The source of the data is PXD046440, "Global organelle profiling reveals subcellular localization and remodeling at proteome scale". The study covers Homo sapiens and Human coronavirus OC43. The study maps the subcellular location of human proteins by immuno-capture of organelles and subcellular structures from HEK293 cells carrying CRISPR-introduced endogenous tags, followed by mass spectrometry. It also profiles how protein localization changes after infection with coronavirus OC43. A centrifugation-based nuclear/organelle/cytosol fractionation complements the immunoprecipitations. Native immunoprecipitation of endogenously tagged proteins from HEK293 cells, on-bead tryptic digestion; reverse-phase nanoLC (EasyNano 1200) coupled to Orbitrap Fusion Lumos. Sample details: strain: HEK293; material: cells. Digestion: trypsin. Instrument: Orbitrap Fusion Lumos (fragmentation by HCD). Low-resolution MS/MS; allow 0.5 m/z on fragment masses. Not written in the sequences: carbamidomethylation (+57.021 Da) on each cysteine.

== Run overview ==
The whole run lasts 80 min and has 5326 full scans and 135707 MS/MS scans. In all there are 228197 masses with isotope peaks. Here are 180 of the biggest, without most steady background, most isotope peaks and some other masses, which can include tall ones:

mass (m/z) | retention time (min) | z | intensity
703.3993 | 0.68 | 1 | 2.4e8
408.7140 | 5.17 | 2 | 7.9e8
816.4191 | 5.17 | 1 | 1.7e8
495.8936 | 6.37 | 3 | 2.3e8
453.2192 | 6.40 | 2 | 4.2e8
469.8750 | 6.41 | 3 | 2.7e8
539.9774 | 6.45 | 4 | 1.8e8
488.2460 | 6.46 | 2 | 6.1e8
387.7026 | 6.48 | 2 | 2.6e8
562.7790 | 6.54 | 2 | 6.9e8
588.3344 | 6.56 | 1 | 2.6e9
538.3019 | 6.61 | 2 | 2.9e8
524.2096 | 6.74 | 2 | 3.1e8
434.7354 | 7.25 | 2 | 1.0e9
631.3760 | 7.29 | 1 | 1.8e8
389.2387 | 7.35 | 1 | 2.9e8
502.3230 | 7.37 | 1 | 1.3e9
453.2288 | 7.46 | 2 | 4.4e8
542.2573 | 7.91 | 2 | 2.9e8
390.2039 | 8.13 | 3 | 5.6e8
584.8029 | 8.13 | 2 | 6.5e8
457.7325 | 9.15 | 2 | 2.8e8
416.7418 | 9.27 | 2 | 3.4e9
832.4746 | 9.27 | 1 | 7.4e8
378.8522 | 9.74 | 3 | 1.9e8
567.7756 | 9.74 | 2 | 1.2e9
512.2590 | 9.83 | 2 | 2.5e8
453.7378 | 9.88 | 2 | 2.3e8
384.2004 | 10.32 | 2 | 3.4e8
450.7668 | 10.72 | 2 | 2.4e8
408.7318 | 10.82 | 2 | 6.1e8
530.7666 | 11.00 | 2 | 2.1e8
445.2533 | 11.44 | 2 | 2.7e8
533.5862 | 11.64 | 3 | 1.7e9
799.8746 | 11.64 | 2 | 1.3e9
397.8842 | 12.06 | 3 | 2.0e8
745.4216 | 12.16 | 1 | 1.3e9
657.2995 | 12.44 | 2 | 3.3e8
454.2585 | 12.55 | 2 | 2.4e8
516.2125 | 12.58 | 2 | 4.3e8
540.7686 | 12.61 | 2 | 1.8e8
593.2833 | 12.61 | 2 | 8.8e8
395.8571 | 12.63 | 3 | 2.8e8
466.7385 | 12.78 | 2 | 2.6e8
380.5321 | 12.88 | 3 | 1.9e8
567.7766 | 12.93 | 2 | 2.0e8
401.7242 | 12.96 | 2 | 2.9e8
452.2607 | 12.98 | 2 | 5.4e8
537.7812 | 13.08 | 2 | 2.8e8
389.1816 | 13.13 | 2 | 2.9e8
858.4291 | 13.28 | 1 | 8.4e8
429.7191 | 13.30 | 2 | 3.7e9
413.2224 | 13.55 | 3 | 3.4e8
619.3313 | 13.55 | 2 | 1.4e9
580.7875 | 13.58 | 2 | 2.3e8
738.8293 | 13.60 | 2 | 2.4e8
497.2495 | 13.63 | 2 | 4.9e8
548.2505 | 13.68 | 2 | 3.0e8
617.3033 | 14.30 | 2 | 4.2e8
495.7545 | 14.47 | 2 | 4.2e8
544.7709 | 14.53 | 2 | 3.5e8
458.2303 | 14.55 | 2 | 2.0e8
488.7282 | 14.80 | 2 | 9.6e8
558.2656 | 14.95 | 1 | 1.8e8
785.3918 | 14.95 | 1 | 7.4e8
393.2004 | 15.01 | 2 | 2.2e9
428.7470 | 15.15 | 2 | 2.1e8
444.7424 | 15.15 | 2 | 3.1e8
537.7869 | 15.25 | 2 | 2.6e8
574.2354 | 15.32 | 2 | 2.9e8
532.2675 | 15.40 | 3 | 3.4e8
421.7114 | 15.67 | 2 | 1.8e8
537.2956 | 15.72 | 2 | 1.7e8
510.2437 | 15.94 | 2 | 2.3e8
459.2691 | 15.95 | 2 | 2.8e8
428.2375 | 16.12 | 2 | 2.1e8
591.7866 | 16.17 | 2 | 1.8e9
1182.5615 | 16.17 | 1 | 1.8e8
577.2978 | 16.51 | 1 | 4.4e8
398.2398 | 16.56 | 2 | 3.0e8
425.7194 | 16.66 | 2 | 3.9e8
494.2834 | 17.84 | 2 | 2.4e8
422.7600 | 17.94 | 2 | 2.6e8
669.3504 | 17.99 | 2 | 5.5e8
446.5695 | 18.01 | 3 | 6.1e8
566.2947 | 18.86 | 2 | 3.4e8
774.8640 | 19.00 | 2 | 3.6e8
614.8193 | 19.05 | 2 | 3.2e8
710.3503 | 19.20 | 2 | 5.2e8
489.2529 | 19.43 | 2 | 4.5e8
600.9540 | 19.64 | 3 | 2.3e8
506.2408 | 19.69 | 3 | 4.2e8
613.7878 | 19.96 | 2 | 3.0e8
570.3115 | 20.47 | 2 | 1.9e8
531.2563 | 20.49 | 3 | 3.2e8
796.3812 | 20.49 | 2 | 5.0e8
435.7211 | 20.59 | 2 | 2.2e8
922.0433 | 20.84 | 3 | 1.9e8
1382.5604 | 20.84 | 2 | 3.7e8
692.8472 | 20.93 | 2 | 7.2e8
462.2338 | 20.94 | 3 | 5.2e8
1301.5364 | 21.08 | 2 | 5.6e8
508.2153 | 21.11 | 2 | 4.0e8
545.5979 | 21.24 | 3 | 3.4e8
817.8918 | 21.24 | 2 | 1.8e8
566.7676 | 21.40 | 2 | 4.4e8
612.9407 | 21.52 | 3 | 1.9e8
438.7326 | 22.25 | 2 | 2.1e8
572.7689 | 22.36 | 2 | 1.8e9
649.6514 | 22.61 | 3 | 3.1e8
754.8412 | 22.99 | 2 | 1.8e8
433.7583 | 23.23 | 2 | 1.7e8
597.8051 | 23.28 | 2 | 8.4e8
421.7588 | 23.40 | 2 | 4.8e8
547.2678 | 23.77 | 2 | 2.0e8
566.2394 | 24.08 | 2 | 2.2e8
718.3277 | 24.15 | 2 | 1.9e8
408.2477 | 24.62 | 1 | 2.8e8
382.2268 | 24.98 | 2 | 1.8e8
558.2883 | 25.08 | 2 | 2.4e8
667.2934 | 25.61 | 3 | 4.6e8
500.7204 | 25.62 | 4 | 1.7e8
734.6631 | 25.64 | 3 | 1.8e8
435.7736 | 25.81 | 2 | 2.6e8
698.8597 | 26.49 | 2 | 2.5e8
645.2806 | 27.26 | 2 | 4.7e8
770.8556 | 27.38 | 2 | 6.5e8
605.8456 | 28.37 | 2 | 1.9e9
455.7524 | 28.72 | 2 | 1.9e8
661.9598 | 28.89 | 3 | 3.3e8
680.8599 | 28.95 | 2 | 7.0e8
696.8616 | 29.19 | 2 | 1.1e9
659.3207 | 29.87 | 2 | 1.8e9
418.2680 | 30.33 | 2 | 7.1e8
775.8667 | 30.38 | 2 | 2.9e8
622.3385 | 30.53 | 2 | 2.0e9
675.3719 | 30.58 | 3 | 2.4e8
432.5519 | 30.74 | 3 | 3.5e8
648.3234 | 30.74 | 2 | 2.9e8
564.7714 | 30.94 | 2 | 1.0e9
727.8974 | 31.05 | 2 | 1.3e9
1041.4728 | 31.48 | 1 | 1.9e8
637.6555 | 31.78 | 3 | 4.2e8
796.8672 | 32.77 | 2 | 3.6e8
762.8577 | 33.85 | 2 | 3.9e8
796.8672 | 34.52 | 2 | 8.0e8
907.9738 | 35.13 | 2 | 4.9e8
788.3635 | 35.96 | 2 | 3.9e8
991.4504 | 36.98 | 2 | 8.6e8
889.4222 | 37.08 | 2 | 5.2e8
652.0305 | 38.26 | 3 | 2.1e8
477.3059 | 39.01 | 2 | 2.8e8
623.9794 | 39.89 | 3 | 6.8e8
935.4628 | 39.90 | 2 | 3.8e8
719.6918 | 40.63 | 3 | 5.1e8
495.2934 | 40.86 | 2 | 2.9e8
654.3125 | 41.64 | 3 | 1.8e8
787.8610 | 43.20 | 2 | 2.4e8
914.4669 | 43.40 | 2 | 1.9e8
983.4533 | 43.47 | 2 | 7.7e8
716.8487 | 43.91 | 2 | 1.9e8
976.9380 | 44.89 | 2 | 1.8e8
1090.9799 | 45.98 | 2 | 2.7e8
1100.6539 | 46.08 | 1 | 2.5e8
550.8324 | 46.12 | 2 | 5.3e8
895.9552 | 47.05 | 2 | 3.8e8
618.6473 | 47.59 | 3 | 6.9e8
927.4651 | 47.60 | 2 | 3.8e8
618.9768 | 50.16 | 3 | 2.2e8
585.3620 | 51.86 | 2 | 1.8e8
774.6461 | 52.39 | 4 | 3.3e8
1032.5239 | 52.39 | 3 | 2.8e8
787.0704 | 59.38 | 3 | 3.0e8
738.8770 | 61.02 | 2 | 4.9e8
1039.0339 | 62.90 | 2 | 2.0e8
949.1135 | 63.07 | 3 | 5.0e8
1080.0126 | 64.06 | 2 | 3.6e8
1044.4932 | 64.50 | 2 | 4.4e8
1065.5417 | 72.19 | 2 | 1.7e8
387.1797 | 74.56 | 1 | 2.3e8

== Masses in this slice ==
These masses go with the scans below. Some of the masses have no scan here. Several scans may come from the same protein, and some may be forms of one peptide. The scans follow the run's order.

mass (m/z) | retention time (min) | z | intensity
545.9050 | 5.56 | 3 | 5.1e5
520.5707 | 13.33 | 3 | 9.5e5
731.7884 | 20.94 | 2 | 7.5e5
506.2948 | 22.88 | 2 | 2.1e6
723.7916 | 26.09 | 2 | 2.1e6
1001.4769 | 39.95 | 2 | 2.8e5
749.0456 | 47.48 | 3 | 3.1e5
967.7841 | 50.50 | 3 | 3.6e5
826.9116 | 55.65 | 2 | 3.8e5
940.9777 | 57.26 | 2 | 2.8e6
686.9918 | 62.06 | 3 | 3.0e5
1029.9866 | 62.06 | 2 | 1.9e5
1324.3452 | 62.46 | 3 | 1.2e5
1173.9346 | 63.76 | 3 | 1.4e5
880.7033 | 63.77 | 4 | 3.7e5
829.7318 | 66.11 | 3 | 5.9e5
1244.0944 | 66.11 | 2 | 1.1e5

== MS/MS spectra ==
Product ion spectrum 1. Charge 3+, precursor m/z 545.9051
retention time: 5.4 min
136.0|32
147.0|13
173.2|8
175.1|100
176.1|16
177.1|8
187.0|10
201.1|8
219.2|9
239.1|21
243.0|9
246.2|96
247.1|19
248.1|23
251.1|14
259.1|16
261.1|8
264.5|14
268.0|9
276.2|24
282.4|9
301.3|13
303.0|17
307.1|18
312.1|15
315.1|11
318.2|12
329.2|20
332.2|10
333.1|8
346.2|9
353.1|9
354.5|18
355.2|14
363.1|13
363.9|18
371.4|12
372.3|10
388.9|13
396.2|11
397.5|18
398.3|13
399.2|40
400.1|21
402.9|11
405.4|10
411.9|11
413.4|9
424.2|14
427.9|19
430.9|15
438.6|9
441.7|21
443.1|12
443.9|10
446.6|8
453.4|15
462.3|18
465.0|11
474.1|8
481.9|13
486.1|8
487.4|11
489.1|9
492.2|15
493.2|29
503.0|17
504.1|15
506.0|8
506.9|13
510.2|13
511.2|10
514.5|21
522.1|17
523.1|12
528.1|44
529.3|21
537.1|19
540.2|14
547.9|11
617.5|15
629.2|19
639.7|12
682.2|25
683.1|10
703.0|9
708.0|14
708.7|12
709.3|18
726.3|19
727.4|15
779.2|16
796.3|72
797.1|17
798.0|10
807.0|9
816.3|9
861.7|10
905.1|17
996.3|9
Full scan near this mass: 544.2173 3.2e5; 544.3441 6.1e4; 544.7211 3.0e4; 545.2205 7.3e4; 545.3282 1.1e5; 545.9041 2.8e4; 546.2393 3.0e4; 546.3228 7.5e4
Top hit: THGQSQSINCNTCK selected as M+1
Probability: 90%
Peak identities: y1 147.0, y2 307.1, y5 682.2, y6 796.3, b2 239.1, b4 424.2, b7 726.3, b7²⁺ 363.9, y13-H2O³⁺ 506.0, b5-H2O 493.2, y5 iso1 683.1, y6 iso1 797.1

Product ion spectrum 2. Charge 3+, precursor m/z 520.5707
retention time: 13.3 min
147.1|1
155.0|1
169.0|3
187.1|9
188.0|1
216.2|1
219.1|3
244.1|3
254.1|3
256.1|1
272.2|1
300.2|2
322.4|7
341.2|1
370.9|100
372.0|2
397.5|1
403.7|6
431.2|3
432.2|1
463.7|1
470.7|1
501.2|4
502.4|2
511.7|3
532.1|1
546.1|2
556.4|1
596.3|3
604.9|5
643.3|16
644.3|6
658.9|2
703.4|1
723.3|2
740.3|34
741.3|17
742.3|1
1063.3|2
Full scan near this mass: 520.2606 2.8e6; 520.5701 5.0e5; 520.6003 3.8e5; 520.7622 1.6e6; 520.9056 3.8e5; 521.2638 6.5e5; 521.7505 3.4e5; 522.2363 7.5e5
Top hit: RPDQM(ox)EDGLEPEK
Probability: 99%
Source protein: Kinesin-like protein KIFC1 (KIFC1, Q9BW19)
Peak identities: y3²⁺ 187.1, y10²⁺ 596.3, b2 254.1, b11²⁺ 643.3

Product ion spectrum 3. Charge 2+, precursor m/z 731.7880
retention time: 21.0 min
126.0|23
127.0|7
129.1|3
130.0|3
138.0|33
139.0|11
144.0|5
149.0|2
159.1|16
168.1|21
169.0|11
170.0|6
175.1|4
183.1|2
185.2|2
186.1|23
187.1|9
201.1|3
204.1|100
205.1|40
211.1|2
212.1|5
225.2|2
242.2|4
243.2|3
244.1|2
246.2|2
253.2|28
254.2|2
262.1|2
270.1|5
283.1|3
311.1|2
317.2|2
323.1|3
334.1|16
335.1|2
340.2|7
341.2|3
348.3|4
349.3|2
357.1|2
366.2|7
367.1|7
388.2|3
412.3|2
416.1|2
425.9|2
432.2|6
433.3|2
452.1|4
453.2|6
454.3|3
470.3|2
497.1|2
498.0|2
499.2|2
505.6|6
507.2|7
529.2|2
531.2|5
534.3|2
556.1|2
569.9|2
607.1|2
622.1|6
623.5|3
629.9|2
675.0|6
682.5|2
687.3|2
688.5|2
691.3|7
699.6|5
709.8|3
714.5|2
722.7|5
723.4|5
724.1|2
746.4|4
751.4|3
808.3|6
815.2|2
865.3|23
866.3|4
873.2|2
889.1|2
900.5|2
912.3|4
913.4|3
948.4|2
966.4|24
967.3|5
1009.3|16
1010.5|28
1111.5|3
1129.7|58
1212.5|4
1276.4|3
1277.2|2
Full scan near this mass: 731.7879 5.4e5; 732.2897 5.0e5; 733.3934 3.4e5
Top hit: WM(ox)YTGGEDCTAR
Probability: 99%
Source protein: Target of rapamycin complex subunit LST8 (MLST8, Q9BVC4)
Peak identities: y1 175.1, y2 246.2, y4 507.2, y5 622.1, y6 751.4, y7 808.3, y8 865.3, y9 966.4, y10 1129.7, y11 1276.4, b2 334.1, b3 497.1, y10-H2O 1111.5, y8 iso1 866.3, y9 iso1 967.3, y11 iso1 1277.2

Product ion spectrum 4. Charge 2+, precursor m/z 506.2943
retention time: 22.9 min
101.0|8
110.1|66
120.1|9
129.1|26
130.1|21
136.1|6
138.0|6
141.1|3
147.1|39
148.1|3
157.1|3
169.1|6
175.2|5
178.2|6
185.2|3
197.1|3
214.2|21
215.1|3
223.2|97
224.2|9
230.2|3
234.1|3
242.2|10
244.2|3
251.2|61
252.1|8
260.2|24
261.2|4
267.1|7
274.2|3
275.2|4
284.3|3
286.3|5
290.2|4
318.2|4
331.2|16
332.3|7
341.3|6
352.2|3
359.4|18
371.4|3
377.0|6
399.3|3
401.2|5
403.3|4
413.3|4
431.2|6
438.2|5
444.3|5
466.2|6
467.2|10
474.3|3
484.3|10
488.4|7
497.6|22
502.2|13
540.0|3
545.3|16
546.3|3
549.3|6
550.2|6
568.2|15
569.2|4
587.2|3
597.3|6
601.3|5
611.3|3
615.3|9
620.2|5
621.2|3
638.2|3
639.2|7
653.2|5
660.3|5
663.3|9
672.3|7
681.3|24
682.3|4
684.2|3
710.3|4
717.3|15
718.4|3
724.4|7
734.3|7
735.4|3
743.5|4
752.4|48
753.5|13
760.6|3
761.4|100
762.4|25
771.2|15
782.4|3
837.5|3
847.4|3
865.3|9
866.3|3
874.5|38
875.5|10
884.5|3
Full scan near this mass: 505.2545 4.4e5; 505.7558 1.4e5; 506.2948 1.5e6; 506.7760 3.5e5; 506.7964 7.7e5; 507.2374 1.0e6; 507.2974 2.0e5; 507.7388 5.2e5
Top hit: HITDTLALK
Probability: 99%
Source protein: Threonine--tRNA ligase, mitochondrial (TARS2, Q9BW92)
Peak identities: y1 147.1, y2 260.2, y3 331.2, y4 444.3, y5 545.3, y6 660.3, y7 761.4, y8 874.5, b2 251.2, b3 352.2, b4 467.2, b5 568.2, b6 681.3, b7 752.4, b8 865.3, y1-H2O 129.1, y2-H2O 242.2, b6-H2O 663.3, a2 223.2, precursor-H2O²⁺ 497.6, y5 iso1 546.3, b5 iso1 569.2, b6 iso1 682.3, b7 iso1 753.5, y7 iso1 762.4, b8 iso1 866.3, y8 iso1 875.5

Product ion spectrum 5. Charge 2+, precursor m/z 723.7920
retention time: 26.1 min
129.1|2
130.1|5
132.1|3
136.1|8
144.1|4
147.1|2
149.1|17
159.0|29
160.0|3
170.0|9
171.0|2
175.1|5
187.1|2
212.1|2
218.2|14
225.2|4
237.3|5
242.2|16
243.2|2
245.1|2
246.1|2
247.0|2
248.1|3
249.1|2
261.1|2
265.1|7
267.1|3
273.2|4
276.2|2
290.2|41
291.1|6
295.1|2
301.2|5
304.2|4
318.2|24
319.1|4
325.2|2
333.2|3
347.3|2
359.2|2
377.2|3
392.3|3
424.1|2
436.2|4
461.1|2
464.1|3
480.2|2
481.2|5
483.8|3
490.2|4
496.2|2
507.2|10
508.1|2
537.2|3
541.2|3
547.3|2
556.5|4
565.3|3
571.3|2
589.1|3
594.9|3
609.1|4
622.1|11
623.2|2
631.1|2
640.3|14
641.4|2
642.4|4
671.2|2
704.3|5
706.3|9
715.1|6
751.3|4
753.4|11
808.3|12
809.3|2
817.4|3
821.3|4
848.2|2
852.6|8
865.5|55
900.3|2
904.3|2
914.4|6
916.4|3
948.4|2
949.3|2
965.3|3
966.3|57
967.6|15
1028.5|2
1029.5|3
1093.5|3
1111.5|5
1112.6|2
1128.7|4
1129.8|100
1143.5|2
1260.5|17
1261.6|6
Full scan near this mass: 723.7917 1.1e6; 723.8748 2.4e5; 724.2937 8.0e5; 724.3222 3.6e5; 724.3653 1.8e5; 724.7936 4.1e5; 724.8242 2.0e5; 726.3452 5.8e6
Compared with scan 3, this peptide measures about 15.99 Da lighter. Recurring here: scan 3's y1, y4, y5, y6, y7, y8, y9 and y10. Shifted by that mass: that scan's b2 to 318.2, b3 to 481.2, y11 to 1260.5.
Top hit: WMYTGGEDCTAR
Probability: 99%
Source protein: Target of rapamycin complex subunit LST8 (MLST8, Q9BVC4)
Peak identities: y1 175.1, y3 347.3, y4 507.2, y5 622.1, y6 751.3, y7 808.3, y8 865.5, y9 966.3, y10 1129.8, y11 1260.5, b2 318.2, b3 481.2, y4-NH3 490.2, y9-H2O 948.4, y10-H2O 1111.5, a2 290.2, immonium Y 136.1, y4 iso1 508.1, y5 iso1 623.2, y7 iso1 809.3, y10-H2O iso1 1112.6, y11 iso1 1261.6

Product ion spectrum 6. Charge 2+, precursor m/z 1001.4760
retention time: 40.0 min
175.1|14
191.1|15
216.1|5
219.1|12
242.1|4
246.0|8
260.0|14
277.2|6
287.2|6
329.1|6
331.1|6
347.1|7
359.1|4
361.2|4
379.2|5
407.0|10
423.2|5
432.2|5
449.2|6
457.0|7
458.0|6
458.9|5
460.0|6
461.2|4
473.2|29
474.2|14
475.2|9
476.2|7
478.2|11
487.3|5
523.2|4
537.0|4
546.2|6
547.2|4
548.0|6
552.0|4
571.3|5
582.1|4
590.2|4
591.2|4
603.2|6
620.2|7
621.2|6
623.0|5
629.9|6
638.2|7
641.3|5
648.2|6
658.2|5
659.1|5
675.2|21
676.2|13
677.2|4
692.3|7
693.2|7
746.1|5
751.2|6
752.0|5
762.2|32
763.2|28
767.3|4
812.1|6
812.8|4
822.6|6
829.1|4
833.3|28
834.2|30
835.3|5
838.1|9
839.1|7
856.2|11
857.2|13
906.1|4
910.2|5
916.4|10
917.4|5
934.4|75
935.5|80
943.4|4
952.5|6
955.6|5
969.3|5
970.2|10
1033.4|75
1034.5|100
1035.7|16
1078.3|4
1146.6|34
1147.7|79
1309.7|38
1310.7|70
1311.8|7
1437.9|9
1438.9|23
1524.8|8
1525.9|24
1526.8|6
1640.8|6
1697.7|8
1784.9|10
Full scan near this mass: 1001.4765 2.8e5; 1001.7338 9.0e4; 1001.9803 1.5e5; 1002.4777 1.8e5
Top hit: AFSGDSQYIVTASSDNLAR
Probability: 99%
Source protein: Target of rapamycin complex subunit LST8 (MLST8, Q9BVC4)
Peak identities: y1 175.1, y2 246.0, y3 359.1, y4 473.2, y7 762.2, y8 833.3, y9 934.4, y10 1033.4, y11 1146.6, y12 1309.7, y14 1524.8, b2 219.1, b5 478.2, b7 693.2, b8 856.2, b9 969.3, y5-NH3 571.3, y6-NH3 658.2, y9-H2O 916.4, b5-H2O 460.0, b9-NH3 952.5, a2 191.1, a6 537.0, b7-H2O or y6 675.2

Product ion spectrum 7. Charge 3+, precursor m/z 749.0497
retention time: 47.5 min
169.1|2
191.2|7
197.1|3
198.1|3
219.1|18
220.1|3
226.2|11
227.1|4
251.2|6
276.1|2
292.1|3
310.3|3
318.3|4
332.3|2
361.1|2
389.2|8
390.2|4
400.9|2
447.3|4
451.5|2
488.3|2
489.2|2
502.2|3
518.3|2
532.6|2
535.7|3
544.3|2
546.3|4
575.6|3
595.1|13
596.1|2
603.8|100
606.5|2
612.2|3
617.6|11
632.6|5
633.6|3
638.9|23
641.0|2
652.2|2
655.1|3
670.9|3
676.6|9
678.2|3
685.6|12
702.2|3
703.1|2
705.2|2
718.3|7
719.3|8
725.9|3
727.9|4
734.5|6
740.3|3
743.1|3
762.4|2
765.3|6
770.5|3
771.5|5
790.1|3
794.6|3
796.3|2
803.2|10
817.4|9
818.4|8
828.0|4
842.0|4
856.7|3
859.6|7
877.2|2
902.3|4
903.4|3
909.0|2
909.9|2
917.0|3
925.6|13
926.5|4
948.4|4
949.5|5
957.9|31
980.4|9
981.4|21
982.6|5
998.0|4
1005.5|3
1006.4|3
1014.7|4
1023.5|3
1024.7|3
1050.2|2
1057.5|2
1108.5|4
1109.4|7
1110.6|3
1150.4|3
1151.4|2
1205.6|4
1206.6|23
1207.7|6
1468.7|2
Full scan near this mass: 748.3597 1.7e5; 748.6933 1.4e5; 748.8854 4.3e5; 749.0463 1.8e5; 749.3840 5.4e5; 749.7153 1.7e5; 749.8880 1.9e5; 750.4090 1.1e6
Top hit: FALPVLHGFITM(ox)HSCSINGK
Probability: 99%
Source protein: Phosphatidylinositol-3-phosphatase SAC1 (SACM1L, Q9NTJ5)
Peak identities: y3 318.3, y5 518.3, y6 678.2, y7 765.3, y10 1150.4, y13²⁺ 734.5, y14²⁺ 803.2, y15²⁺ 859.6, y16²⁺ 909.0, y17²⁺ 957.9, y17³⁺ 638.9, y18³⁺ 676.6, b2 219.1, b3 332.3, b8-H2O 817.4, a2 191.2, y10 iso1 1151.4

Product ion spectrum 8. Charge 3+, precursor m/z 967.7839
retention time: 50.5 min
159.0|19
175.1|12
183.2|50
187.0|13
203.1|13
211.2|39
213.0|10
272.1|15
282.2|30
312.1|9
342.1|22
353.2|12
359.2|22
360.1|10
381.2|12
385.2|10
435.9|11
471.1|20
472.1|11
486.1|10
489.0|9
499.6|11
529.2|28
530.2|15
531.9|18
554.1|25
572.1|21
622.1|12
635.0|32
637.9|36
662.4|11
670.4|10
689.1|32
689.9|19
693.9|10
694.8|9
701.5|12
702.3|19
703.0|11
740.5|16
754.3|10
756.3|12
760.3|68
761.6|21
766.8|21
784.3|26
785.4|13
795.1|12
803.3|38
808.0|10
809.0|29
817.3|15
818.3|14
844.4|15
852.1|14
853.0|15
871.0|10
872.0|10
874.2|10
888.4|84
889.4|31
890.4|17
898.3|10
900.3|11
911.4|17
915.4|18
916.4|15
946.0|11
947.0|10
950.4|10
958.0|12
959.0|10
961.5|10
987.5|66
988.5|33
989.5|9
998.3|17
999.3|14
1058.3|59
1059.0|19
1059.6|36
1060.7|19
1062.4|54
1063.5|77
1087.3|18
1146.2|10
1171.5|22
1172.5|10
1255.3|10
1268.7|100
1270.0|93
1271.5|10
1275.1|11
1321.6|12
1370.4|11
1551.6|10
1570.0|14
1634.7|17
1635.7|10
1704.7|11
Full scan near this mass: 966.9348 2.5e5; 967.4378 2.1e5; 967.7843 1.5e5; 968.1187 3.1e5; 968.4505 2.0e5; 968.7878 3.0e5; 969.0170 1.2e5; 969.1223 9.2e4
Top hit: PLLCHYMM(ox)PDEETPLAVQACGLSPR
Probability: 95%
Alternative assignments: PLLCHYM(ox)MPDEETPLAVQACGLSPR (prob. 5%)
Source protein: Peroxisomal biogenesis factor 3 (PEX3, P56589)
Peak identities under the best match: y1 175.1, y2 272.1, y3 359.2, y5 529.2, y6 689.1, y7 760.3, y8 888.4, y9 987.5, y10 1058.3, y11 1171.5, y12 1268.7, y12²⁺ 635.0, b2 211.2, b6 784.3, b7 915.4, b8 1062.4, b8²⁺ 531.9, b10²⁺ 637.9, b11²⁺ 702.3, b12²⁺ 766.8, b13²⁺ 817.3, b16²⁺ 958.0, y3-NH3 342.1, a2 183.2, a6 756.3, b6 iso1 785.4, y8 iso1 889.4, y9 iso1 988.5, y11 iso1 1172.5

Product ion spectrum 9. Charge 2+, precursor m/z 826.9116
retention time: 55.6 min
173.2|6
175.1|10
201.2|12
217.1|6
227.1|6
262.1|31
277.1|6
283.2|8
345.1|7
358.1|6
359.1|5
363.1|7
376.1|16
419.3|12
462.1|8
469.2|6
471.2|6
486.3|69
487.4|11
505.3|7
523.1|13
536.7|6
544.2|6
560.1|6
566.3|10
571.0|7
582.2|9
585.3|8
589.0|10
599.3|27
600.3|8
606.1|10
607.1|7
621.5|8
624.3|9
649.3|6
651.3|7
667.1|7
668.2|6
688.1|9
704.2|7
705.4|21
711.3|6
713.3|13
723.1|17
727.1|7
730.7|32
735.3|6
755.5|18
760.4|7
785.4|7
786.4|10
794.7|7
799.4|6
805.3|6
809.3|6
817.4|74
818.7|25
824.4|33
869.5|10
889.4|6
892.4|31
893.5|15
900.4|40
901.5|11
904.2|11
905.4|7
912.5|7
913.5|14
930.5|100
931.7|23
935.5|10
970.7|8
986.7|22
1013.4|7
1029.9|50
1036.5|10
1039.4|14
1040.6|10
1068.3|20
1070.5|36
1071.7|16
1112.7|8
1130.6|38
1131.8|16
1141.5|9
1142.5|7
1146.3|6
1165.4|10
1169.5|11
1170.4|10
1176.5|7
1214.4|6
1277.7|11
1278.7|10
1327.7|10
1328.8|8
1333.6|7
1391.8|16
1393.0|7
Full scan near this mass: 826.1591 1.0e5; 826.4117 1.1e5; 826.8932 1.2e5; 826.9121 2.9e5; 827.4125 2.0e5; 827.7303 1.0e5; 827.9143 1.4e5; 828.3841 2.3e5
Top hit: TCNM(ox)TVLSMLPTLR
Probability: 99%
Source protein: Peroxisomal biogenesis factor 3 (PEX3, P56589)
Peak identities: y1 175.1, y4 486.3, y5 599.3, y6 730.7, y7 817.4, y8 930.5, y9 1029.9, y10 1130.6, y11 1277.7, y12 1391.8, b2 262.1, b3 376.1, b4 523.1, b5 624.3, b6 723.1, y4-NH3 469.2, y6-NH3 713.3, y7-H2O 799.4, y8-H2O 912.5, y8-NH3 913.5, y10-H2O 1112.7, b3-H2O 358.1, b5-H2O 606.1, b6-H2O 705.4, b9-H2O 1036.5, y4 iso1 487.4, y5 iso1 600.3, y8 iso1 931.7, y10 iso1 1131.8, y11 iso1 1278.7

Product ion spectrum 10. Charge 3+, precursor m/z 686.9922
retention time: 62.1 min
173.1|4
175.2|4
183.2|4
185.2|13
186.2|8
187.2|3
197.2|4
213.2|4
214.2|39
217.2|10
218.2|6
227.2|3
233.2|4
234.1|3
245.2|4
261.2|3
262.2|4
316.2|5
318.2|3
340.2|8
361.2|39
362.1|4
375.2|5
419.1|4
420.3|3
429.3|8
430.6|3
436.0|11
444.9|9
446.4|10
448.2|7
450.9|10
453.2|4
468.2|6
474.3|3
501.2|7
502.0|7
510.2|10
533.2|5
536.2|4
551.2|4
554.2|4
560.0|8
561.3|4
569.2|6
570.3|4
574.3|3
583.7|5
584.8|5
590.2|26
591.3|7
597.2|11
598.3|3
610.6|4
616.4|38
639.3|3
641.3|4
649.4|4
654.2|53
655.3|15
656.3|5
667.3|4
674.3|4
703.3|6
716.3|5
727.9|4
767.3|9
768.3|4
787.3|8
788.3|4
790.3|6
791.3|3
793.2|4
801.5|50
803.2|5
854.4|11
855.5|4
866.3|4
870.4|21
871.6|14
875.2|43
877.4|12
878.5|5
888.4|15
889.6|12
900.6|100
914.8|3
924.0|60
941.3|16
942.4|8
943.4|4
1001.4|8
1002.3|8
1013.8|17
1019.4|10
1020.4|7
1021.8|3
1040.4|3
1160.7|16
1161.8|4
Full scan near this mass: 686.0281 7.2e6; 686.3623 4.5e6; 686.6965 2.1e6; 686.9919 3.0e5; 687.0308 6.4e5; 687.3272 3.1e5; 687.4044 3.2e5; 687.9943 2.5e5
Top hit: PLEQTFATMVSSLGSGM(ox)MR
Probability: 65%
Alternative assignments: PLEQTFATMVSSLGSGMM(ox)R (prob. 35%)
Source protein: Phosphatidylinositol-3-phosphatase SAC1 (SACM1L, Q9NTJ5)
Peak identities under the best match: y1 175.2, y3 453.2, y4 510.2, y5 597.2, y6 654.2, y7 767.3, y8 854.4, y9 941.3, y10 1040.4, b3 340.2, b4 468.2, b5 569.2, b6 716.3, b7 787.3, b8 888.4, b8²⁺ 444.9, b9 1019.4, b17²⁺ 877.4, b8-H2O 870.4, b9-H2O 1001.4, a2 183.2, y5 iso1 598.3, y6 iso1 655.3, y7 iso1 768.3, b7 iso1 788.3, y8 iso1 855.5, y9 iso1 942.4, b9 iso1 1020.4

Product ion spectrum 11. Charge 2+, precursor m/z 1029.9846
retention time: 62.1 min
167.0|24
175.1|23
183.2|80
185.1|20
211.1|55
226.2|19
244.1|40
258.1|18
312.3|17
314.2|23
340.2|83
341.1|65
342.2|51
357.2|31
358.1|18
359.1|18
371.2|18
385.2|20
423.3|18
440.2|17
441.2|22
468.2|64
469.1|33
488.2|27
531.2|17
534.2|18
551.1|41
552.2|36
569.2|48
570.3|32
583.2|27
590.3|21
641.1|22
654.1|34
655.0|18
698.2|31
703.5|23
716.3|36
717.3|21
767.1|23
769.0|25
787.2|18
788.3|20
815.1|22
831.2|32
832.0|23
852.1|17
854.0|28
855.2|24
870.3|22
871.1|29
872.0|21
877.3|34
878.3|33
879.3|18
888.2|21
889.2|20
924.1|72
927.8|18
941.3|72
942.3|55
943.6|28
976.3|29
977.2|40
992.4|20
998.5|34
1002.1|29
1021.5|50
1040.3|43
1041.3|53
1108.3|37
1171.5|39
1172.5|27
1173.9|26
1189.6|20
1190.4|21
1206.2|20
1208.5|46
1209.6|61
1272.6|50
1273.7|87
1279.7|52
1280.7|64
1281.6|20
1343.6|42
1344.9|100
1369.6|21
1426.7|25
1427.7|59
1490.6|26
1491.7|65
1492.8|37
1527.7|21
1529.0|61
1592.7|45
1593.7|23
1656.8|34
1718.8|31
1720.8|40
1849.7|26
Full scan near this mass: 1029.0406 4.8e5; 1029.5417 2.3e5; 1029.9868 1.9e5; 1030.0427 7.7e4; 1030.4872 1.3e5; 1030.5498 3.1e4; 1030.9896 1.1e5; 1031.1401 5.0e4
Top hit: PLEQTFATMVSSLGSGM(ox)MR
Probability: 60%
Alternative assignments: PLEQTFATMVSSLGSGMM(ox)R (prob. 40%)
Source protein: Phosphatidylinositol-3-phosphatase SAC1 (SACM1L, Q9NTJ5)
Peak identities under the best match: y1 175.1, y9 941.3, y10 1040.3, y11 1171.5, y12 1272.6, y13 1343.6, y14 1490.6, b2 211.1, b3 340.2, b4 468.2, b5 569.2, b6 716.3, b6-H2O 698.2, a2 183.2, a3 312.3, a4 440.2, b6 iso1 717.3, y9 iso1 942.3, y11 iso1 1172.5

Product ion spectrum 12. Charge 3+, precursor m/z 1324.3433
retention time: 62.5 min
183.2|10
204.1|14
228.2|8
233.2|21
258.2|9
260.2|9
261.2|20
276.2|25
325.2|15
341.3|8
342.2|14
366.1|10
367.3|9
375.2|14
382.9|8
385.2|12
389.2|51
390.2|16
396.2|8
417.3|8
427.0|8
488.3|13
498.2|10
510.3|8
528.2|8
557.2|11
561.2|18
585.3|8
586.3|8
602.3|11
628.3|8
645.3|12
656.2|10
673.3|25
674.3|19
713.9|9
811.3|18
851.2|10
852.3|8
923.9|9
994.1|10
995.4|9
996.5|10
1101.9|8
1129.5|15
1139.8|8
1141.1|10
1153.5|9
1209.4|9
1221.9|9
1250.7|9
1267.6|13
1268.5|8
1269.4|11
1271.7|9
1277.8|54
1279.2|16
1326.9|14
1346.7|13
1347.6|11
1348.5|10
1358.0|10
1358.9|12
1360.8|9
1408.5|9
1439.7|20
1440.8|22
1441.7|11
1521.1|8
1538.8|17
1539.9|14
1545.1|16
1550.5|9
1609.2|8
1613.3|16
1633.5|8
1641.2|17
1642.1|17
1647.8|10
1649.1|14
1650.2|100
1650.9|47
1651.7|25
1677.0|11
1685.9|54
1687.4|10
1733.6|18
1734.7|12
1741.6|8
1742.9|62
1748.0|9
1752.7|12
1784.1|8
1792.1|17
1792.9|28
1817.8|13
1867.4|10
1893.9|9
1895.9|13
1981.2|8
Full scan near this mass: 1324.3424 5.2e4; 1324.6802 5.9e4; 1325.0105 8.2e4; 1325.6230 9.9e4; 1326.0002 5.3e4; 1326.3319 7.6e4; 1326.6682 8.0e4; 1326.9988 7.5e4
Top hit: IFQVNAPINCVCLHPNQAELIVGDQSGAIHIWDLK selected as M+1
Probability: 80%
Alternative assignments: IFQVNAPINCVCLHPN(deam)QAELIVGDQSGAIHIWDLK (prob. 10%)
Source protein: Target of rapamycin complex subunit LST8 (MLST8, Q9BVC4)
Peak identities under the best match: y2 260.2, y3 375.2, y4 561.2, y6 811.3, y8 995.4, y8²⁺ 498.2, y10 1139.8, y11 1267.6, y13 1439.7, y14 1538.8, y17 1893.9, y23²⁺ 1277.8, y24²⁺ 1358.0, b2 261.2, b3 389.2, b4 488.3, b5 602.3, b6 673.3, y11-NH3 1250.7, y16-NH3 1748.0, b5-NH3 585.3, a2 233.2, a6 645.3, a10 1129.5, b6-NH3 or y5-H2O 656.2, b30²⁺ or y29²⁺ 1649.1, b3 iso1 390.2, y11 iso1 1268.5, y13 iso1 1440.8, y14 iso1 1539.9

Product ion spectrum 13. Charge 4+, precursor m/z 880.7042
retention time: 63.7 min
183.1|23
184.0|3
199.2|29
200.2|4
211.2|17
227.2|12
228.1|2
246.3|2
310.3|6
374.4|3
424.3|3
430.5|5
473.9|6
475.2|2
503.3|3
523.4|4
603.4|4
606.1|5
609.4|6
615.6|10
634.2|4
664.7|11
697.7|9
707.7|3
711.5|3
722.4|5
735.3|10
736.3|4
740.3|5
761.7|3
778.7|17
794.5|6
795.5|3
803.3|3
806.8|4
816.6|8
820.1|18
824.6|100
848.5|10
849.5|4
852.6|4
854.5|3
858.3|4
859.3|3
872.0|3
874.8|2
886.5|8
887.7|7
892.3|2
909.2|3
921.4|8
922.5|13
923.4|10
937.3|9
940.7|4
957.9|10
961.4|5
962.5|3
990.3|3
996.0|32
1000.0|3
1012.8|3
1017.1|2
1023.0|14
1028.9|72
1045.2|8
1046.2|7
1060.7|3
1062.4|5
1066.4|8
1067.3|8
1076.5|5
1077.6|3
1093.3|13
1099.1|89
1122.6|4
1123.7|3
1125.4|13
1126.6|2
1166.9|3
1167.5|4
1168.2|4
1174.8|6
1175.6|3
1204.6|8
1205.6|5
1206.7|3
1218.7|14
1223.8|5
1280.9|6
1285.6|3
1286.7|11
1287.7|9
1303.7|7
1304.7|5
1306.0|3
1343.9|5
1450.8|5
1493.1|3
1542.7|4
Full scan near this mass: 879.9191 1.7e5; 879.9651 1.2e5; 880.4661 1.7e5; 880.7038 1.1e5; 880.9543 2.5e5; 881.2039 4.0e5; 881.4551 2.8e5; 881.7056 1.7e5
Top hit: IIPIVNGQIHSVCSETPSHFVQDLLTMEQVK
Probability: 99%
Source protein: Peroxisomal biogenesis factor 3 (PEX3, P56589)
Peak identities: y2 246.3, y3 374.4, y4 503.3, y5 634.2, y6 735.3, y7 848.5, y8 961.4, y9 1076.5, y10 1204.6, y11 1303.7, y12 1450.8, y15²⁺ 886.5, y16²⁺ 937.3, y18²⁺ 1045.2, y20²⁺ 1174.8, y27³⁺ 1028.9, b2 227.2, b15²⁺ 824.6, a2 199.2, y25³⁺ or b18-H2O²⁺ 957.9, y19²⁺ or b30³⁺ 1125.4, y22²⁺ or y11-NH3 1286.7, y6 iso1 736.3, y7 iso1 849.5, y8 iso1 962.5, y9 iso1 1077.6, y10 iso1 1205.6, y11 iso1 1304.7

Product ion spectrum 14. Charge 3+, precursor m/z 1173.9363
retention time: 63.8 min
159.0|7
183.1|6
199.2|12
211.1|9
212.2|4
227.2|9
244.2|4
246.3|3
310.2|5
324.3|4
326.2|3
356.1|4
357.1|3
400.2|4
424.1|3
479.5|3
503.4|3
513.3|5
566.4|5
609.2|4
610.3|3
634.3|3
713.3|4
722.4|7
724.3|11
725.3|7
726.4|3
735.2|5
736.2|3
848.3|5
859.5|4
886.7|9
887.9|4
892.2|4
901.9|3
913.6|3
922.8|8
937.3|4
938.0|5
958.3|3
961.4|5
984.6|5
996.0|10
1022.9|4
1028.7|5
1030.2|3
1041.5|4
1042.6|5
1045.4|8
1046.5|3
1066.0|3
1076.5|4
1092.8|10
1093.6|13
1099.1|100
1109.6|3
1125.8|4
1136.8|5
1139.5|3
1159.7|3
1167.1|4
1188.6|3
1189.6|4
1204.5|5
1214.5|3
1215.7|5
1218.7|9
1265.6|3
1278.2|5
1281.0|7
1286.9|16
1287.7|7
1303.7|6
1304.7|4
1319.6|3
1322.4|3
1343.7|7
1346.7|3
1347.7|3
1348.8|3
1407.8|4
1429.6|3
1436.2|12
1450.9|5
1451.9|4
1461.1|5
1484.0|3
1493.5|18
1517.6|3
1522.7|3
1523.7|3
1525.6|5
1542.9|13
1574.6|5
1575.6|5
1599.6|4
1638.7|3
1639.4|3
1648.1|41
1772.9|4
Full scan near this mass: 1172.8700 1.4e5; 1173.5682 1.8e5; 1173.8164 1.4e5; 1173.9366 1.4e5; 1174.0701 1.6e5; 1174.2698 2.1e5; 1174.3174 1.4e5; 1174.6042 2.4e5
The same neutral mass as scan 13, at another charge and at about the same time. Recurring here: that scan's y4, y5, y9, y10, y11, y12, y15²⁺ and y18²⁺.
Top hit: IIPIVNGQIHSVCSETPSHFVQDLLTMEQVK
Probability: 99%
Source protein: Peroxisomal biogenesis factor 3 (PEX3, P56589)
Peak identities: y2 246.3, y4 503.4, y5 634.3, y9 1076.5, y10 1204.5, y11 1303.7, y12 1450.9, y15²⁺ 886.7, y18²⁺ 1045.4, y22²⁺ 1286.9, b2 227.2, b3 324.3, a2 199.2, y11 iso1 1304.7, y12 iso1 1451.9

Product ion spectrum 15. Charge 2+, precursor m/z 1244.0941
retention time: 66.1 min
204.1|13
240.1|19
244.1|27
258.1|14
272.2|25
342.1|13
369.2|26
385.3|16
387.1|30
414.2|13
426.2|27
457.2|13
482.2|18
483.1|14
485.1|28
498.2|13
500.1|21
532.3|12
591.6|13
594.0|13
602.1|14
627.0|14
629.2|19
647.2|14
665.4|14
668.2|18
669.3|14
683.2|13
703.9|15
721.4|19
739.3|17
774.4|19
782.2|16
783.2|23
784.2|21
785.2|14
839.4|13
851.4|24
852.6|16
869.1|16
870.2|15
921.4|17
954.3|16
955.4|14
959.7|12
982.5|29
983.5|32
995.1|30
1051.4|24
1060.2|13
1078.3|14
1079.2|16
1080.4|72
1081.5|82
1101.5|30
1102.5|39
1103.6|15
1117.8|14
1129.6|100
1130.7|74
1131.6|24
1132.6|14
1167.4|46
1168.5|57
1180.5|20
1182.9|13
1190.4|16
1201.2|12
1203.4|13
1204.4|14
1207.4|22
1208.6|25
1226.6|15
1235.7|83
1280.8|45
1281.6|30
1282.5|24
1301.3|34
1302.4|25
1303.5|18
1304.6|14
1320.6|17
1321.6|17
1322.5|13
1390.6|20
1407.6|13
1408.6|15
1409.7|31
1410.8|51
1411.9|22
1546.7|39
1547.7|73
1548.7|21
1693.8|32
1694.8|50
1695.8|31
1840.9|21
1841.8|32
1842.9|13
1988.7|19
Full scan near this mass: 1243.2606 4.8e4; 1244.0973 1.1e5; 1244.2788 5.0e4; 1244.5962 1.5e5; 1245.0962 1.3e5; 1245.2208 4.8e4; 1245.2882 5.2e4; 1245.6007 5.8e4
Top hit: EQELFFFHELSPGSCFFLPR
Probability: 99%
Source protein: Threonine--tRNA ligase, mitochondrial (TARS2, Q9BW92)
Peak identities: y2 272.2, y3 385.3, y4 532.3, y6 839.4, y8 983.5, y9 1080.4, y10 1167.4, y11 1280.8, y12 1409.7, y13 1546.7, y14 1693.8, y15 1840.9, b2 258.1, b3 387.1, b4 500.1, b5 647.2, b10 1320.6, b11 1407.6, b2-H2O 240.1, b3-H2O 369.2, b4-H2O 482.2, b5-H2O 629.2, b9-NH3 1190.4, b11-NH3 1390.6, y11 iso1 1281.6, b10 iso1 1321.6

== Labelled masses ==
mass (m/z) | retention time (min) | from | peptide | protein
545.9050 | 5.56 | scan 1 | THGQSQSINCNTCK selected as M+1 | -
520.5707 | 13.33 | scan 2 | RPDQM(ox)EDGLEPEK | KIFC1
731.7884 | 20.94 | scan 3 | WM(ox)YTGGEDCTAR | MLST8
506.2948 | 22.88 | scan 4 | HITDTLALK | TARS2
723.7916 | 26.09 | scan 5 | WMYTGGEDCTAR | MLST8
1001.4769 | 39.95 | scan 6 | AFSGDSQYIVTASSDNLAR | MLST8
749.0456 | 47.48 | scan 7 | FALPVLHGFITM(ox)HSCSINGK | SACM1L
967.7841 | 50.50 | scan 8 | PLLCHYMM(ox)PDEETPLAVQACGLSPR (site uncertain) | PEX3
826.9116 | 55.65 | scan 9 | TCNM(ox)TVLSMLPTLR | PEX3
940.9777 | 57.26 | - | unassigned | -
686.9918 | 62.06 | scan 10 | PLEQTFATMVSSLGSGM(ox)MR (site uncertain) | SACM1L
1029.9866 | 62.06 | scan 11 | PLEQTFATMVSSLGSGM(ox)MR (site uncertain) | SACM1L
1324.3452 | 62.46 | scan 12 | IFQVNAPINCVCLHPNQAELIVGDQSGAIHIWDLK selected as M+1 (uncertain) | MLST8
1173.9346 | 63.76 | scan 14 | IIPIVNGQIHSVCSETPSHFVQDLLTMEQVK | PEX3
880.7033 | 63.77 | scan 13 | IIPIVNGQIHSVCSETPSHFVQDLLTMEQVK | PEX3
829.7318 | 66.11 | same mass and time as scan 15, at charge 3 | EQELFFFHELSPGSCFFLPR | TARS2
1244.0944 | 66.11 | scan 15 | EQELFFFHELSPGSCFFLPR | TARS2

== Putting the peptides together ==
- Scans 3, 5, 6 and 12: 3 peptides of Target of rapamycin complex subunit LST8 (MLST8, Q9BVC4). These scans cover residues 99-110, 124-158 and 277-295 of its 326 residues.
- Scans 4 and 15: 2 peptides of Threonine--tRNA ligase, mitochondrial (TARS2, Q9BW92). These scans cover residues 308-327 and 397-405 of its 718 residues.
- Scans 7, 10 and 11: 2 peptides of Phosphatidylinositol-3-phosphatase SAC1 (SACM1L, Q9NTJ5). These scans cover residues 185-204 and 316-334 of its 587 residues.
- Scans 8, 9, 13 and 14: 3 peptides of Peroxisomal biogenesis factor 3 (PEX3, P56589). These scans cover residues 64-77, 232-256 and 325-355 of its 373 residues.